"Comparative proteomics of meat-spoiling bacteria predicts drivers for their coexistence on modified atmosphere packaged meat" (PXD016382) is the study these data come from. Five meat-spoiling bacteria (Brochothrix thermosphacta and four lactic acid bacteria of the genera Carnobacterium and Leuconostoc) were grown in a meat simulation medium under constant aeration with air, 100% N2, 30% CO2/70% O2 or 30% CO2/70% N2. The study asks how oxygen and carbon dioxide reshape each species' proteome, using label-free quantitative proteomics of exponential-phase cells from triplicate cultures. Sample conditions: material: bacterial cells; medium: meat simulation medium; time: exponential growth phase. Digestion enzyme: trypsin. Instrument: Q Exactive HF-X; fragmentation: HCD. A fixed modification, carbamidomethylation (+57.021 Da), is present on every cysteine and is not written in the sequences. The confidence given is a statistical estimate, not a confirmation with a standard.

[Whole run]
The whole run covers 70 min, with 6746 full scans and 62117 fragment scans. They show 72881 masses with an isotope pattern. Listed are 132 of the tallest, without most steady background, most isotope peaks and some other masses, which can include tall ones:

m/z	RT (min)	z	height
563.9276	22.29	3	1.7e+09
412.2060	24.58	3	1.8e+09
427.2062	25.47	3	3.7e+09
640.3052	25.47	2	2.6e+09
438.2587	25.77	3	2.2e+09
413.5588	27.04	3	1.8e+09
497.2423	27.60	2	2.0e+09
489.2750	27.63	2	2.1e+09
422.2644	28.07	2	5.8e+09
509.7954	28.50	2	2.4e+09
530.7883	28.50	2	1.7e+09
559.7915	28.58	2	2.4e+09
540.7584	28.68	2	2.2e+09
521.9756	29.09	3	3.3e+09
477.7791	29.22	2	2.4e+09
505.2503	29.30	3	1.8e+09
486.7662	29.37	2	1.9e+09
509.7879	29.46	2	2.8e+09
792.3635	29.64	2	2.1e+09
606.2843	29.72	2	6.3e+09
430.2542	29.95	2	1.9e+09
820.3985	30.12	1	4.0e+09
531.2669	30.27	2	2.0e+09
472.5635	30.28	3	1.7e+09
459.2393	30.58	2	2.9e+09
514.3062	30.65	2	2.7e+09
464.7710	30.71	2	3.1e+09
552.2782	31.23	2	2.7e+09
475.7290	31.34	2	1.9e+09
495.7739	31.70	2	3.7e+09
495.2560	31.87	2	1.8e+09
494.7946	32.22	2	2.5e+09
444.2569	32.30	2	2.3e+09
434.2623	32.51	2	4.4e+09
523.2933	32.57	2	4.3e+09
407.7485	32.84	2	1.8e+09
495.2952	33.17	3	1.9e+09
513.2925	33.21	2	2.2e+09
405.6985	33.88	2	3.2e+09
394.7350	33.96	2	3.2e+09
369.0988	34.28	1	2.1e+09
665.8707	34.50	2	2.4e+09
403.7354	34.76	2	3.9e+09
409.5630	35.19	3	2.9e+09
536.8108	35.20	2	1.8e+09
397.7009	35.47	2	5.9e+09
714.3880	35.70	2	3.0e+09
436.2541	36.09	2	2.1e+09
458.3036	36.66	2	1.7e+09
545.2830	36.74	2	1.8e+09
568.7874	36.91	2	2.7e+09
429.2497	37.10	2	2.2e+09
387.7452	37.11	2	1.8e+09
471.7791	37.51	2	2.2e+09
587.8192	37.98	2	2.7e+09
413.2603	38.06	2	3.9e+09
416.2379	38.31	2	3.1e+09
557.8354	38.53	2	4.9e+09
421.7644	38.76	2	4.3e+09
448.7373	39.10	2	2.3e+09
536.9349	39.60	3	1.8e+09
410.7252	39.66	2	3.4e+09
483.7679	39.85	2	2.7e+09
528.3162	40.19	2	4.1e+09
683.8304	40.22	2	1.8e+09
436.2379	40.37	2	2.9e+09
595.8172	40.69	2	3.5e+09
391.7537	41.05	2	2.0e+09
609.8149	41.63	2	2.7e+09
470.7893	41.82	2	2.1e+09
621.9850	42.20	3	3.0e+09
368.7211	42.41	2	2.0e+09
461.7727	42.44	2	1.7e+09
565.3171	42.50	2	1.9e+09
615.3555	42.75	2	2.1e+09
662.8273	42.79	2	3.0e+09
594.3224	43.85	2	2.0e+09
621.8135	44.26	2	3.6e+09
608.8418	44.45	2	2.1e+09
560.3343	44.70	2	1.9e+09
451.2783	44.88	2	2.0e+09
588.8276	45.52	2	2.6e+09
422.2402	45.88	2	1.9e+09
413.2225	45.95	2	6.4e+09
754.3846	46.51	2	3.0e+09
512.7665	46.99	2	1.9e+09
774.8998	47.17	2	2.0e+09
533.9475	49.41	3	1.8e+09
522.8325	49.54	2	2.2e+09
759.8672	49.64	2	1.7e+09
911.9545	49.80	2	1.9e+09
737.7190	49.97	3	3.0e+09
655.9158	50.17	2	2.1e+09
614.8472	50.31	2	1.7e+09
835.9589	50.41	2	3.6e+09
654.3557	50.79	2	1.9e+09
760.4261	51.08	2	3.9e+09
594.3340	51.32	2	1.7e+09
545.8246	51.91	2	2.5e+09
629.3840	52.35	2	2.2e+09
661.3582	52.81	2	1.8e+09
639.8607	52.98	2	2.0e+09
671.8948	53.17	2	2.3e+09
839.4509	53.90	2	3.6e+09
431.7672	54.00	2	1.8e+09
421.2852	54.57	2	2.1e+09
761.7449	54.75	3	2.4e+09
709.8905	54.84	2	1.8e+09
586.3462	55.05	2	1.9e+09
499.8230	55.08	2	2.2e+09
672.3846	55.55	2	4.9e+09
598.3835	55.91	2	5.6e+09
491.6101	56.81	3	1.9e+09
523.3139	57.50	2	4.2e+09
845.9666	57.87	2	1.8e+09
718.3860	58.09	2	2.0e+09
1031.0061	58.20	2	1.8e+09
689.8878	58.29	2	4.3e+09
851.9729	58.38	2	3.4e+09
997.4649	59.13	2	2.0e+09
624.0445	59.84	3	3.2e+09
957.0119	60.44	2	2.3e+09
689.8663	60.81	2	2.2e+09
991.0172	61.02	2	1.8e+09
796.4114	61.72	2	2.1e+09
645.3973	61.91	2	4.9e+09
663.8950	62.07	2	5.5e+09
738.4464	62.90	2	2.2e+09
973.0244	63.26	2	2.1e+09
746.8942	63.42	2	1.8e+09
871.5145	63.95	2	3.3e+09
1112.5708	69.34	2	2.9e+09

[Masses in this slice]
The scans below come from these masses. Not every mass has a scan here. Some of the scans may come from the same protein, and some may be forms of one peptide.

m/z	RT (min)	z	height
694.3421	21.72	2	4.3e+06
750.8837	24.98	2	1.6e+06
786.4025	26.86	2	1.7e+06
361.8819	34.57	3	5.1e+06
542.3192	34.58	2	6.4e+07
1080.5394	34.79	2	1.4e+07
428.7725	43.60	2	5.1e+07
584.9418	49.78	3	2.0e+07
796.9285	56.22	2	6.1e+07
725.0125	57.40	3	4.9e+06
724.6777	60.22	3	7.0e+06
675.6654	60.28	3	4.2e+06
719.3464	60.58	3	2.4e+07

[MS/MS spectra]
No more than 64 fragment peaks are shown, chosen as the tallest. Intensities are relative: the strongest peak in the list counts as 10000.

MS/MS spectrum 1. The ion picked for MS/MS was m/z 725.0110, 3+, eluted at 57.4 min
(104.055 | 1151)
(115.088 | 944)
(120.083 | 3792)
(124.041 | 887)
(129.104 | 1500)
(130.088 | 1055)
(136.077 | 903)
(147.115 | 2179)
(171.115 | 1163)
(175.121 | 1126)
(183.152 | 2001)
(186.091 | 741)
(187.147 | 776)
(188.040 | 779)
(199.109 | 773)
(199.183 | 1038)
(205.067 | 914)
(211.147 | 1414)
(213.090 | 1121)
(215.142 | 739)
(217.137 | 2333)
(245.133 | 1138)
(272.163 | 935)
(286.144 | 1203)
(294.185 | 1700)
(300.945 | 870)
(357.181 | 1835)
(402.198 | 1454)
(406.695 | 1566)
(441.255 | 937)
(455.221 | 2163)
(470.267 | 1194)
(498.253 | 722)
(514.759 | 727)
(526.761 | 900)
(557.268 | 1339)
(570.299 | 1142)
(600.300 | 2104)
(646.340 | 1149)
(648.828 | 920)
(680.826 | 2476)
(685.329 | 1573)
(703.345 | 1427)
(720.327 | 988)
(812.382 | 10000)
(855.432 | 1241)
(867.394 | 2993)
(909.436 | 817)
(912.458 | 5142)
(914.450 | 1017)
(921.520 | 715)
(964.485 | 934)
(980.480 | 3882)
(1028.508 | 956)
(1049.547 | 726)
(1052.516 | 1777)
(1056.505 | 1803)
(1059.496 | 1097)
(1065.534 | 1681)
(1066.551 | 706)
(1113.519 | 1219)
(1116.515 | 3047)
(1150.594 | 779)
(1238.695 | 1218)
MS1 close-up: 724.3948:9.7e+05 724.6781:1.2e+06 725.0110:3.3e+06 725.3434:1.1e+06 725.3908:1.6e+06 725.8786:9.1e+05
Best candidate: MNRPTPDPFGM(+15.99)GGLDEFFK picked at isotope +1
Match probability: 99%
Runners-up: none found
Source protein: ATP-dependent Clp protease ATP-binding subunit (CKN69_08040, A0A5F0MEA2)
Identified fragments:
y1	147.115
y2	294.185
y3	441.255
y4	570.299
y5	685.329
y7	855.432
y8	912.458
y9	1059.496
y10	1116.515
y12^2+	680.826
b3	402.198
b5	600.300
b7	812.382
b7^2+	406.695
b8	909.436
b8^2+	455.221
b9	1056.505
b10	1113.519
b10^2+	557.268
y1-H2O	129.104
y1-NH3	130.088
y10-CH4SO	1052.516
y12-CH4SO^2+	648.828
a9	1028.508
p-CH4SO^3+	703.345
GL internal	171.115
PT internal	199.109
GM(+15.99) internal	205.067
PD internal	213.090
PF-CO internal	217.137
PF internal	245.133
GLD internal	286.144
M immonium	104.055
F immonium	120.083

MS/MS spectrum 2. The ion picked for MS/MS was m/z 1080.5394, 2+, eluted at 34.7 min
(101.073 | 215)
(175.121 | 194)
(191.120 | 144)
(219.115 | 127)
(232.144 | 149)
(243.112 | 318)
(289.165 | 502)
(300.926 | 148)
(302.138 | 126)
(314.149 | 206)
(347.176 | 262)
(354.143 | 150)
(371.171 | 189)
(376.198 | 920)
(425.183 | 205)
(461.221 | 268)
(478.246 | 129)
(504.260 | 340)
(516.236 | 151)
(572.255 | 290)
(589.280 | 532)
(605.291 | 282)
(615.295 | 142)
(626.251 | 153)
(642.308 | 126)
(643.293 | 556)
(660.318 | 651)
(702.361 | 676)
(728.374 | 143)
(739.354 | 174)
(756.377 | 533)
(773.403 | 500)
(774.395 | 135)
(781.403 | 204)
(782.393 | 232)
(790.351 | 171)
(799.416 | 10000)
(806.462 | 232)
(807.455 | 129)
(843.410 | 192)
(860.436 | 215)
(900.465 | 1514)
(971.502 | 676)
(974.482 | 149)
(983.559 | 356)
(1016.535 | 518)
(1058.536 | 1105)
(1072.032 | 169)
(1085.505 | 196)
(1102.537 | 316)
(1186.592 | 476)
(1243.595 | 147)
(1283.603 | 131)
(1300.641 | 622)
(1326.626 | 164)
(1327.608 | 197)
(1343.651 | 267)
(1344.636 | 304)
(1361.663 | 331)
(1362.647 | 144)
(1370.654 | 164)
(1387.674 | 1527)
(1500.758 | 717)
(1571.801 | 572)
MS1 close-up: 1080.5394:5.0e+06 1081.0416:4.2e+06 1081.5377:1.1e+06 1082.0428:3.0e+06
Best candidate: AFQNQALSNQSATPPTQSGGR
Match probability: 99%
Runners-up: none found
Source protein: ATP-dependent Clp protease ATP-binding subunit (CKN69_08040, A0A5F0MEA2)
Identified fragments:
y1	175.121
y2	232.144
y3	289.165
y4	376.198
y5	504.260
y7	702.361
y8	799.416
y9	900.465
y10	971.502
y11	1058.536
y12	1186.592
y13	1300.641
y14	1387.674
y15	1500.758
y16	1571.801
b2	219.115
b3	347.176
b4	461.221
b5	589.280
b6	660.318
b7	773.403
b8	860.436
b9	974.482
b10	1102.537
b13	1361.663
y8-H2O	781.403
y8-NH3	782.393
y13-NH3	1283.603
y14-NH3	1370.654
b5-NH3	572.255
b6-H2O	642.308
b6-NH3	643.293
b7-NH3	756.377
b8-NH3	843.410
b10-NH3	1085.505
b12-NH3	1243.595
b13-H2O	1343.651
b13-NH3	1344.636
a2	191.120
p-NH3^2+	1072.032
QN internal	243.112
NQA internal	314.149
QNQ internal	371.171
Q immonium	101.073

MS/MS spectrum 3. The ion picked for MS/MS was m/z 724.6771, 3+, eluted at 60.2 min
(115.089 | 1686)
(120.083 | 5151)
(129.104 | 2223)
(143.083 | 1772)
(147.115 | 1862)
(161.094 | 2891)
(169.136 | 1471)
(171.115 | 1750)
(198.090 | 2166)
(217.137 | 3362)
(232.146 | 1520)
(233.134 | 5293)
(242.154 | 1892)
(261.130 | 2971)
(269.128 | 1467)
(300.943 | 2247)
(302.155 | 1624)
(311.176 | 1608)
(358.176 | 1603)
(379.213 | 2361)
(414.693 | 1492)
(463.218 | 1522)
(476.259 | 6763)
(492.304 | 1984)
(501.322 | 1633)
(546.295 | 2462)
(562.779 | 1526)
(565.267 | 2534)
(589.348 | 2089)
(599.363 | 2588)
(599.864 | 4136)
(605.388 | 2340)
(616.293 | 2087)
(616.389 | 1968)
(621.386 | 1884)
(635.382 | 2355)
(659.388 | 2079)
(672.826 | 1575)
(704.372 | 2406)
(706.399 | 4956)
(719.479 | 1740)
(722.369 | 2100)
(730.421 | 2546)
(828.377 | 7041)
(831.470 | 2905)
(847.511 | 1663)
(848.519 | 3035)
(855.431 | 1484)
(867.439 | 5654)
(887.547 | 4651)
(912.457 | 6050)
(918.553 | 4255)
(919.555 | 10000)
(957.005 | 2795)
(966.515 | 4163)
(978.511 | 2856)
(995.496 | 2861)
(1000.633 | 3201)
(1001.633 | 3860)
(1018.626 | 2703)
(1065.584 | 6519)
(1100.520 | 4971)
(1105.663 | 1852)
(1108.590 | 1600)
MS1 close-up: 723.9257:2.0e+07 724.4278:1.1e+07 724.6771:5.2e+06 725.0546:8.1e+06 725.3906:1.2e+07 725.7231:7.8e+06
Best candidate: M(+15.99)NRPTPDPFGMGGLDEFFK
Match probability: 90%
Runners-up: none found
Source protein: ATP-dependent Clp protease ATP-binding subunit (CKN69_08040, A0A5F0MEA2)
Identified fragments:
y1	147.115
y7	855.431
y8	912.457
y10	1100.520
y12^2+	672.826
b5	616.293
b7	828.377
b7^2+	414.693
b8^2+	463.218
b10^2+	565.267
y1-H2O	129.104
b2-CH4SO	198.090
F immonium	120.083
Probably co-isolated: GLDIHGLPYVIQYDLPMTK/3 at m/z 725.06, with b2 171.115, y4 476.259, y5 589.348, y6 704.372, b7 706.399, y7 867.439, b9 966.515, y8 995.496, b10 1065.584, y9 1108.590

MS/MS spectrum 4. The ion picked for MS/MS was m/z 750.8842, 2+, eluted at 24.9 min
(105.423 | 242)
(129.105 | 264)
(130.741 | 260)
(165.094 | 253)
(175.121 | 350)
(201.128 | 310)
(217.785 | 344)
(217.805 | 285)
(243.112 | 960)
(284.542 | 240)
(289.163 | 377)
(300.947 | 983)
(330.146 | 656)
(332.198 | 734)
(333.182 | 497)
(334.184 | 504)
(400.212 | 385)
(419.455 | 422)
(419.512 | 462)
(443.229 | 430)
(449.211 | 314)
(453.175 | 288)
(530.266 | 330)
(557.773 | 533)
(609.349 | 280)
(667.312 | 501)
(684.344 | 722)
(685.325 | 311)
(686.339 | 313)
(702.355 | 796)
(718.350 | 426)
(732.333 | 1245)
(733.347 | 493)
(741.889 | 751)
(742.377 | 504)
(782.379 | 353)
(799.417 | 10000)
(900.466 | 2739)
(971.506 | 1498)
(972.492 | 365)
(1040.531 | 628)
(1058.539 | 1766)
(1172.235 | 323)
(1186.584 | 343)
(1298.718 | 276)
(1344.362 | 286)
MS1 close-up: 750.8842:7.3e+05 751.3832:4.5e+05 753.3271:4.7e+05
Compared with scan 2, the neutral mass is about 659.31 Da lighter. Recurring here: scan 2's y1, y3, y8, y9, y10, y11 and y12. Moved by the same mass: scan 2's b8 to 201.128 (b2 here), b10 to 443.229 (b4 here), b13 to 702.355 (b7 here).
Best candidate: LSNQSATPPTQSGGR
Match probability: 99%
Runners-up: none found
Source protein: ATP-dependent Clp protease ATP-binding subunit (CKN69_08040, A0A5F0MEA2)
Identified fragments:
y1	175.121
y3	289.163
y8	799.417
y8^2+	400.212
y9	900.466
y10	971.506
y11	1058.539
y12	1186.584
b2	201.128
b4	443.229
b5	530.266
b7	702.355
y11-H2O	1040.531
b7-H2O	684.344
b7-NH3	685.325
b8-NH3	782.379
p-H2O^2+	741.889
p-NH3^2+	742.377
NQ internal	243.112
SNQ internal	330.146

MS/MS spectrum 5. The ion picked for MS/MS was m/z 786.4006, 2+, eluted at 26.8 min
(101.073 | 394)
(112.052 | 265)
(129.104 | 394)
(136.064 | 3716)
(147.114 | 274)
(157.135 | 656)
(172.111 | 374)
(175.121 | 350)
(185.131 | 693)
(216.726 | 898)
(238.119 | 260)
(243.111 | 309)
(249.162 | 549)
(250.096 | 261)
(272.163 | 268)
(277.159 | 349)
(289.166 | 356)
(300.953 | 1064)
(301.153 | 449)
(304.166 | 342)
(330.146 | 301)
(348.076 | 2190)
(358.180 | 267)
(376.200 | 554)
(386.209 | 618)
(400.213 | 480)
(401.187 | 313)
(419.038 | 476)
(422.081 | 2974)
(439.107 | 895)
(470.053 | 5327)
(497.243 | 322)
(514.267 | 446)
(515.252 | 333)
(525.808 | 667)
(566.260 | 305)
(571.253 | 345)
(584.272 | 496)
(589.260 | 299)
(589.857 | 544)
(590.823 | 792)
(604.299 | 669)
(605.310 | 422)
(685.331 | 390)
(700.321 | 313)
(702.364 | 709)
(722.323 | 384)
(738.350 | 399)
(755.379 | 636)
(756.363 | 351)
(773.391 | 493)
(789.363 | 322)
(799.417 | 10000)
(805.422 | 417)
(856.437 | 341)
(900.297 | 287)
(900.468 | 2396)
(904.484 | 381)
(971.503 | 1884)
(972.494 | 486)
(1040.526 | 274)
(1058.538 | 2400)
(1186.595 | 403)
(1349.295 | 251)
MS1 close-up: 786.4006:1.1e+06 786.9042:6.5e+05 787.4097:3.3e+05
Compared with scan 4, this peptide measures about 71.03 Da heavier. The peaks in common include scan 4's y1, y3, y8, y8^2+, y9, y10, y11 and y12. Shifted by that mass: that scan's b2 to 272.163 (b3 here), b4 to 514.267 (b5 here), b7 to 773.391 (b8 here).
Best candidate: ALSNQSATPPTQSGGR
Match probability: 99%
Runners-up: none found
Source protein: ATP-dependent Clp protease ATP-binding subunit (CKN69_08040, A0A5F0MEA2)
Identified fragments:
y1	175.121
y3	289.166
y4	376.200
y6	605.310
y7	702.364
y8	799.417
y8^2+	400.213
y9	900.468
y10	971.503
y11	1058.538
y12	1186.595
b2	185.131
b3	272.163
b4	386.209
b5	514.267
b8	773.391
y7-NH3	685.331
y11-H2O	1040.526
b5-NH3	497.243
b6-NH3	584.272
b8-H2O	755.379
b8-NH3	756.363
a2	157.135
NQ internal	243.111
SNQ internal	330.146
NQSA internal	401.187
Q immonium	101.073

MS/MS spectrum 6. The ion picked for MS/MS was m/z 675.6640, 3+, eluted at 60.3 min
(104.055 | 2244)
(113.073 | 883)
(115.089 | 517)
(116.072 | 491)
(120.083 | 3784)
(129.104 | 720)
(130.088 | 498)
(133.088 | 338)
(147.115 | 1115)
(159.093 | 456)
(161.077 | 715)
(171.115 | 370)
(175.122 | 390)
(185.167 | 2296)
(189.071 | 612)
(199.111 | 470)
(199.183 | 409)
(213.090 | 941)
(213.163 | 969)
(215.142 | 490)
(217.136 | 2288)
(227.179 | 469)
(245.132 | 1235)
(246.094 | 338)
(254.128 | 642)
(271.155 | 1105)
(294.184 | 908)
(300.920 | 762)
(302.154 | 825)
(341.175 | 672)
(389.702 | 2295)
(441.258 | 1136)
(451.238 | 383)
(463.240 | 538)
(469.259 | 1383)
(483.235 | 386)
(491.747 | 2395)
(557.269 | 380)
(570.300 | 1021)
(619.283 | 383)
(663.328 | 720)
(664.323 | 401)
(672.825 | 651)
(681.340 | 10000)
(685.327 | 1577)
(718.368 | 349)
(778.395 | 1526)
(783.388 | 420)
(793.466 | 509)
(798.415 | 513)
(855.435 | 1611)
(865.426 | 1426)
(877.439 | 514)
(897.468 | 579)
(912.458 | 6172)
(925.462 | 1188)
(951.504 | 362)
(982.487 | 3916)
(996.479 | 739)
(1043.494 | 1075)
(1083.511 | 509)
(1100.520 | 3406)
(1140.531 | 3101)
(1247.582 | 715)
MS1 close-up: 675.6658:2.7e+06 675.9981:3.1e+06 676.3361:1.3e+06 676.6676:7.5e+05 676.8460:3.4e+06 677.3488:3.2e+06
Relative to scan 3, this peptide measures about 147.04 Da lighter. Recurring here: scan 3's y1, y7, y8, y10 and y12^2+. Moved by the same mass, divided by the ion's charge: scan 3's b5 to 469.259 (b4 here), b7 to 681.340 (b6 here), b7^2+ to 341.175 (b6^2+ here), b8^2+ to 389.702 (b7^2+ here), b10^2+ to 491.747 (b9^2+ here).
Best candidate: NRPTPDPFGMGGLDEFFK
Match probability: 99%
Runners-up: none found
Source protein: ATP-dependent Clp protease ATP-binding subunit (CKN69_08040, A0A5F0MEA2)
Identified fragments:
y1	147.115
y2	294.184
y3	441.258
y4	570.300
y5	685.327
y6	798.415
y7	855.435
y8	912.458
y9	1043.494
y10	1100.520
y11	1247.582
y12^2+	672.825
b2	271.155
b4	469.259
b6	681.340
b6^2+	341.175
b7	778.395
b7^2+	389.702
b8	925.462
b8^2+	463.240
b9	982.487
b9^2+	491.747
b10^2+	557.269
y1-H2O	129.104
y1-NH3	130.088
b2-NH3	254.128
b6-H2O	663.328
b9-NH3^2+	483.235
a8	897.468
GM-CO internal	161.077
GL internal	171.115
GM internal	189.071
PT internal	199.111
PD internal	213.090
PF-CO internal	217.136
PF internal	245.132
GMG internal	246.094
PFG internal	302.154
M immonium	104.055
F immonium	120.083

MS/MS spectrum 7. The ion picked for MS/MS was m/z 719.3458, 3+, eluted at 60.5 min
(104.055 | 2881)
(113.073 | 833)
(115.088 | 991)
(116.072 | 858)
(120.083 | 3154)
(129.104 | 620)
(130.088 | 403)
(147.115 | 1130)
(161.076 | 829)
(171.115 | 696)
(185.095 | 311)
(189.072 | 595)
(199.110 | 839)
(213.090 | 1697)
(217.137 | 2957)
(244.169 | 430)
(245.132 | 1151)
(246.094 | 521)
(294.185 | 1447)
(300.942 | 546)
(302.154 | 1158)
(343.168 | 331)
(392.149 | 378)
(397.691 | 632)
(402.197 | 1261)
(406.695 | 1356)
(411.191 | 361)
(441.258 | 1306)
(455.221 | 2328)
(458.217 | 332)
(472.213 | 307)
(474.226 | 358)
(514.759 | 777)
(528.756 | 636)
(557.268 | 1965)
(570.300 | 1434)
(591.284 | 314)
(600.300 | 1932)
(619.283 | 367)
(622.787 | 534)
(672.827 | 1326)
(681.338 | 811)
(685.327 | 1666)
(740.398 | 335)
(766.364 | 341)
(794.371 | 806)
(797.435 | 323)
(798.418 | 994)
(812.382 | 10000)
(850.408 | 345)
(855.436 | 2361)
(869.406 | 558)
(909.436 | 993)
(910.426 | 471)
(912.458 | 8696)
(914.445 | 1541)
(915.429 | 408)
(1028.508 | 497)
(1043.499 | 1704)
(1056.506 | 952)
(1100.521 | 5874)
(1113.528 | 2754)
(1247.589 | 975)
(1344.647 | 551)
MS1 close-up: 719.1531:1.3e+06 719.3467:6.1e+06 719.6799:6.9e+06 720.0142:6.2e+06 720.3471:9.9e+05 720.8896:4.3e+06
Against scan 3, this peptide measures about 15.99 Da lighter. The peaks in common include that scan's y1, y7, y8, y10 and y12^2+. Shifted by that mass, divided by the ion's charge: that scan's b5 to 600.300, b7 to 812.382, b7^2+ to 406.695, b8^2+ to 455.221, b10^2+ to 557.268.
Best candidate: MNRPTPDPFGMGGLDEFFK
Match probability: 99%
Runners-up: none found
Source protein: ATP-dependent Clp protease ATP-binding subunit (CKN69_08040, A0A5F0MEA2)
Identified fragments:
y1	147.115
y2	294.185
y3	441.258
y4	570.300
y5	685.327
y5^2+	343.168
y6	798.418
y7	855.436
y8	912.458
y9	1043.499
y10	1100.521
y11	1247.589
y12	1344.647
y12^2+	672.827
b2	246.094
b3	402.197
b5	600.300
b7	812.382
b7^2+	406.695
b8	909.436
b8^2+	455.221
b9	1056.506
b9^2+	528.756
b10	1113.528
b10^2+	557.268
b11^2+	622.787
y1-H2O	129.104
y1-NH3	130.088
y16-NH3^2+	869.406
b7-H2O	794.371
b7-H2O^2+	397.691
a9	1028.508
GM-CO internal	161.076
GL internal	171.115
PD-CO internal	185.095
GM internal	189.072
PT internal	199.110
PD internal	213.090
PF-CO internal	217.137
PF internal	245.132
PFG internal	302.154
DEF internal	392.149
PTPD internal	411.191
M immonium	104.055
F immonium	120.083

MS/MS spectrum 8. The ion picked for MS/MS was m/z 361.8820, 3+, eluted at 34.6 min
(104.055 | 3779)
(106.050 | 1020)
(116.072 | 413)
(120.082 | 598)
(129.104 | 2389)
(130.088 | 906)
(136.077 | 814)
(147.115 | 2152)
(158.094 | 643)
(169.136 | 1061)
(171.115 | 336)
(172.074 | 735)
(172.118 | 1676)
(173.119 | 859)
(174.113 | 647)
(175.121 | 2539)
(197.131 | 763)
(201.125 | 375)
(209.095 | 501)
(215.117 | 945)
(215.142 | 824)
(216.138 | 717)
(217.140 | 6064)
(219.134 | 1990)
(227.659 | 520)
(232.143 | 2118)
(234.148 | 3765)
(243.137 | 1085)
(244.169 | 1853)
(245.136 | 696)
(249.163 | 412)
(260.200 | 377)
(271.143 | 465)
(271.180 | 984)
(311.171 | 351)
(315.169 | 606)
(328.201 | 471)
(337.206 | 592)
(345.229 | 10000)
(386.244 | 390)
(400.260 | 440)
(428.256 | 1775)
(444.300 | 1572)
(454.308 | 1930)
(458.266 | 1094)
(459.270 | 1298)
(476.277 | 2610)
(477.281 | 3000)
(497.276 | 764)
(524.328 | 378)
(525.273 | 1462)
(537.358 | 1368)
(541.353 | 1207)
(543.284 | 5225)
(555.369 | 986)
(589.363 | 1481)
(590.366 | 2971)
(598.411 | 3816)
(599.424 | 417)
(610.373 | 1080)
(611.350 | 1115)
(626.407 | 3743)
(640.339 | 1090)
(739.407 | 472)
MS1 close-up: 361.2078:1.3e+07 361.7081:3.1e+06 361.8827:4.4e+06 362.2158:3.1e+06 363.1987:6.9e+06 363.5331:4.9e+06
Best candidate: KGEIDPVIGR
Match probability: 99%
Runners-up: none found
Source protein: ATP-dependent Clp protease ATP-binding subunit (CKN69_08040, A0A5F0MEA2)
Identified fragments:
y1	175.121
y2	232.143
y3	345.229
y3^2+	173.119
y4	444.300
y5	541.353
y5^2+	271.180
b3	315.169
b4	428.256
b5	543.284
b6	640.339
b7	739.407
y1-NH3	158.094
y2-NH3	215.117
y3-NH3	328.201
y5-NH3	524.328
b5-H2O	525.273
a4	400.260

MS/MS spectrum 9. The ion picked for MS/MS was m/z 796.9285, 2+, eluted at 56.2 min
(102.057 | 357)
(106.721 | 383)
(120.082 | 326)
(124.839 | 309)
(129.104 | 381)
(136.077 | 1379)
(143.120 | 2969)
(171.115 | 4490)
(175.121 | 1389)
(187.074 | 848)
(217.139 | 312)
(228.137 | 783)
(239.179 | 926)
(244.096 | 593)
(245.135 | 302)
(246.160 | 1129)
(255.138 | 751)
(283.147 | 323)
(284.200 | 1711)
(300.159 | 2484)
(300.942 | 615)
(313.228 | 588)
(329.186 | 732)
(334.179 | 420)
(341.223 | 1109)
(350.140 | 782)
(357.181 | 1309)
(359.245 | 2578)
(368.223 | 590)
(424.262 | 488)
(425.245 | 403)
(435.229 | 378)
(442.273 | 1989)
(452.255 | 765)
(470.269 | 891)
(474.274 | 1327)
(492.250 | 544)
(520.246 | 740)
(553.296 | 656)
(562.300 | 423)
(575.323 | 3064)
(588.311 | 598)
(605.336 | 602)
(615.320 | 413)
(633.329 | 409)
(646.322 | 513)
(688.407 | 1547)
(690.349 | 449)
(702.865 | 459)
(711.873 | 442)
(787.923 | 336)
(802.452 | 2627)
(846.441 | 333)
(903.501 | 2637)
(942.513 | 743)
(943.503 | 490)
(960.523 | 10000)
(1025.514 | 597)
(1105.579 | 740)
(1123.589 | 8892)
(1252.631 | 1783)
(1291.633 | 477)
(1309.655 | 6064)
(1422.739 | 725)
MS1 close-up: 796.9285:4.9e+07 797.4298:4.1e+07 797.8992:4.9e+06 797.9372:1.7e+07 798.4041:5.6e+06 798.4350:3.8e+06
Best candidate: GLLGEYGTNLTDLAR
Match probability: 99%
Runners-up: none found
Source protein: ATP-dependent Clp protease ATP-binding subunit (CKN69_08040, A0A5F0MEA2)
Identified fragments:
y1	175.121
y2	246.160
y3	359.245
y4	474.274
y5	575.323
y6	688.407
y7	802.452
y8	903.501
y8^2+	452.255
y9	960.523
y10	1123.589
y10^2+	562.300
y11	1252.631
y12	1309.655
y13	1422.739
y13^2+	711.873
b2	171.115
b3	284.200
b4	341.223
b5	470.269
b6	633.329
b7	690.349
y9-H2O	942.513
y9-NH3	943.503
y10-H2O	1105.579
y10-H2O^2+	553.296
y12-H2O^2+	646.322
y13-H2O^2+	702.865
b6-H2O	615.320
a2	143.120
a4	313.228
a5	442.273
a6	605.336
p-H2O^2+	787.923
GE internal	187.074
NL internal	228.137
LGE internal	300.159
TNL internal	329.186
GEY internal	350.140
E immonium	102.057
Y immonium	136.077

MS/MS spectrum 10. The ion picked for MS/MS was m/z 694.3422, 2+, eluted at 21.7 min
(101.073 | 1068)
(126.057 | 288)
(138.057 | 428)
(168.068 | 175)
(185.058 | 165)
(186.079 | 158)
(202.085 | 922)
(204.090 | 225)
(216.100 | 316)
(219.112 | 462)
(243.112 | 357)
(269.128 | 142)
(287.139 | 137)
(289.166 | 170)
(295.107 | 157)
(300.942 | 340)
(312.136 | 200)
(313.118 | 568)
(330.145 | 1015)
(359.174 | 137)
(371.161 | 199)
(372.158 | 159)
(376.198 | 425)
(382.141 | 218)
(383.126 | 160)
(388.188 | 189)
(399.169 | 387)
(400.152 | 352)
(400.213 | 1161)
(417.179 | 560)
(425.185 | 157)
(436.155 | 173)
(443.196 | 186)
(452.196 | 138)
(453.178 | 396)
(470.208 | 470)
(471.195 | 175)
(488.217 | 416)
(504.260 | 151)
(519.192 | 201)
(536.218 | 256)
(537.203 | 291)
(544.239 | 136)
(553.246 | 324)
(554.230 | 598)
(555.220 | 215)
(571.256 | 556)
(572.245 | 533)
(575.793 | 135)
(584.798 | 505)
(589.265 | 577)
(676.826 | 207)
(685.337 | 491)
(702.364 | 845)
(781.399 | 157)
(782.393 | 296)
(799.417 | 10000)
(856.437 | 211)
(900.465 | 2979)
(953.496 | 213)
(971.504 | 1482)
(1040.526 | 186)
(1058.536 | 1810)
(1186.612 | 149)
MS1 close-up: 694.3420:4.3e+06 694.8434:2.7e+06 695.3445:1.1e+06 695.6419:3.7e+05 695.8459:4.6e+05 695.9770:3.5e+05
Relative to scan 4, the neutral mass is about 113.08 Da lighter. Shared peaks include scan 4's y3, y8, y8^2+, y9, y10 and y11. Shifted by that mass: that scan's b4 to 330.145 (b3 here), b5 to 417.179 (b4 here), b7 to 589.265 (b6 here).
Best candidate: SNQSATPPTQSGGR
Match probability: 99%
Runners-up: none found
Source protein: ATP-dependent Clp protease ATP-binding subunit (CKN69_08040, A0A5F0MEA2)
Identified fragments:
y3	289.166
y4	376.198
y5	504.260
y7	702.364
y8	799.417
y8^2+	400.213
y9	900.465
y10	971.504
y11	1058.536
b2	202.085
b3	330.145
b4	417.179
b5	488.217
b6	589.265
y4-NH3	359.174
y8-H2O	781.399
y8-NH3	782.393
y10-H2O	953.496
y11-H2O	1040.526
y12-H2O^2+	584.798
b2-NH3	185.058
b3-H2O	312.136
b3-NH3	313.118
b4-H2O	399.169
b4-NH3	400.152
b5-H2O	470.208
b5-NH3	471.195
b6-H2O	571.256
b6-NH3	572.245
p-H2O^2+	685.337
QS internal	216.100
NQ internal	243.112
QSA-H2O internal	269.128
QSA internal	287.139
QSAT internal	388.188
Q immonium	101.073

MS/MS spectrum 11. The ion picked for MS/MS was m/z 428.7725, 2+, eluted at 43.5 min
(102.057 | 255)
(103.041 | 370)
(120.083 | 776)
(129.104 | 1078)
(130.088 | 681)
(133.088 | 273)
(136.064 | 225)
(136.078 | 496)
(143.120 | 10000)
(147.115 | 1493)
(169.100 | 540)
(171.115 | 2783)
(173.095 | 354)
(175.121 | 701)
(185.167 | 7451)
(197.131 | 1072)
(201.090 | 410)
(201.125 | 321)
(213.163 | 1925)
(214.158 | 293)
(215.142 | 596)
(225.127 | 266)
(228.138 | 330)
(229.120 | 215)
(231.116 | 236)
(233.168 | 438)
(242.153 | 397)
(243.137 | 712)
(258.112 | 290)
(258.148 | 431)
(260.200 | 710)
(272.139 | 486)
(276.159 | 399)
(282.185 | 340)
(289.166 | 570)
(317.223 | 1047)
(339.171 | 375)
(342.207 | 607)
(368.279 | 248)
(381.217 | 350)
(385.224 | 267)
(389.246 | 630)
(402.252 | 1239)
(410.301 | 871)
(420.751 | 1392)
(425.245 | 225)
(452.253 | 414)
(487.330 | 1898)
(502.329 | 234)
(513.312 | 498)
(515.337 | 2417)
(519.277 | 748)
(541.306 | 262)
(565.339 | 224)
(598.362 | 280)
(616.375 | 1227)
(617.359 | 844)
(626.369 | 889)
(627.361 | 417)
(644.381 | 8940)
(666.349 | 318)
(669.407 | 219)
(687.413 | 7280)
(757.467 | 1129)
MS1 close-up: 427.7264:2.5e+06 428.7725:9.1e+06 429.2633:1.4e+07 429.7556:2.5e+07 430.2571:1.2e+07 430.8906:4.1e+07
Best candidate: VIEILNR
Match probability: 98%
Runners-up: none found
Source protein: ATP-dependent Clp protease ATP-binding subunit (CKN69_08040, A0A5F0MEA2)
Identified fragments:
y1	175.121
y2	289.166
y3	402.252
y4	515.337
y5	644.381
y6	757.467
b2	213.163
b3	342.207
y2-NH3	272.139
y3-NH3	385.224
y5-H2O	626.369
y5-NH3	627.361
a2	185.167
E immonium	102.057

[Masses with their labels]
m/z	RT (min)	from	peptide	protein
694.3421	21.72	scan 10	SNQSATPPTQSGGR	ATP-dependent Clp protease ATP-binding subunit (A0A5F0MEA2)
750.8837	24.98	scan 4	LSNQSATPPTQSGGR	ATP-dependent Clp protease ATP-binding subunit (A0A5F0MEA2)
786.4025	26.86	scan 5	ALSNQSATPPTQSGGR	ATP-dependent Clp protease ATP-binding subunit (A0A5F0MEA2)
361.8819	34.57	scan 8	KGEIDPVIGR	ATP-dependent Clp protease ATP-binding subunit (A0A5F0MEA2)
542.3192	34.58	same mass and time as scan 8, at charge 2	KGEIDPVIGR	ATP-dependent Clp protease ATP-binding subunit (A0A5F0MEA2)
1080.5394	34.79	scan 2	AFQNQALSNQSATPPTQSGGR	ATP-dependent Clp protease ATP-binding subunit (A0A5F0MEA2)
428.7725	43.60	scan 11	VIEILNR	ATP-dependent Clp protease ATP-binding subunit (A0A5F0MEA2)
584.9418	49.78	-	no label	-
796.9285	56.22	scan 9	GLLGEYGTNLTDLAR	ATP-dependent Clp protease ATP-binding subunit (A0A5F0MEA2)
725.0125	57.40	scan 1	MNRPTPDPFGM(+15.99)GGLDEFFK picked at isotope +1	ATP-dependent Clp protease ATP-binding subunit (A0A5F0MEA2)
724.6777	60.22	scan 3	M(+15.99)NRPTPDPFGMGGLDEFFK	ATP-dependent Clp protease ATP-binding subunit (A0A5F0MEA2)
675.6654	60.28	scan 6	NRPTPDPFGMGGLDEFFK	ATP-dependent Clp protease ATP-binding subunit (A0A5F0MEA2)
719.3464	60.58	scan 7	MNRPTPDPFGMGGLDEFFK	ATP-dependent Clp protease ATP-binding subunit (A0A5F0MEA2)

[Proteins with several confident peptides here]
- Scans 1, 2, 3, 4, 5, 6, 7, 8, 9, 10 and 11: 9 peptides of ATP-dependent Clp protease ATP-binding subunit (CKN69_08040, A0A5F0MEA2). These scans cover residues 47-86, 99-123 and 130-136 of its 743 residues.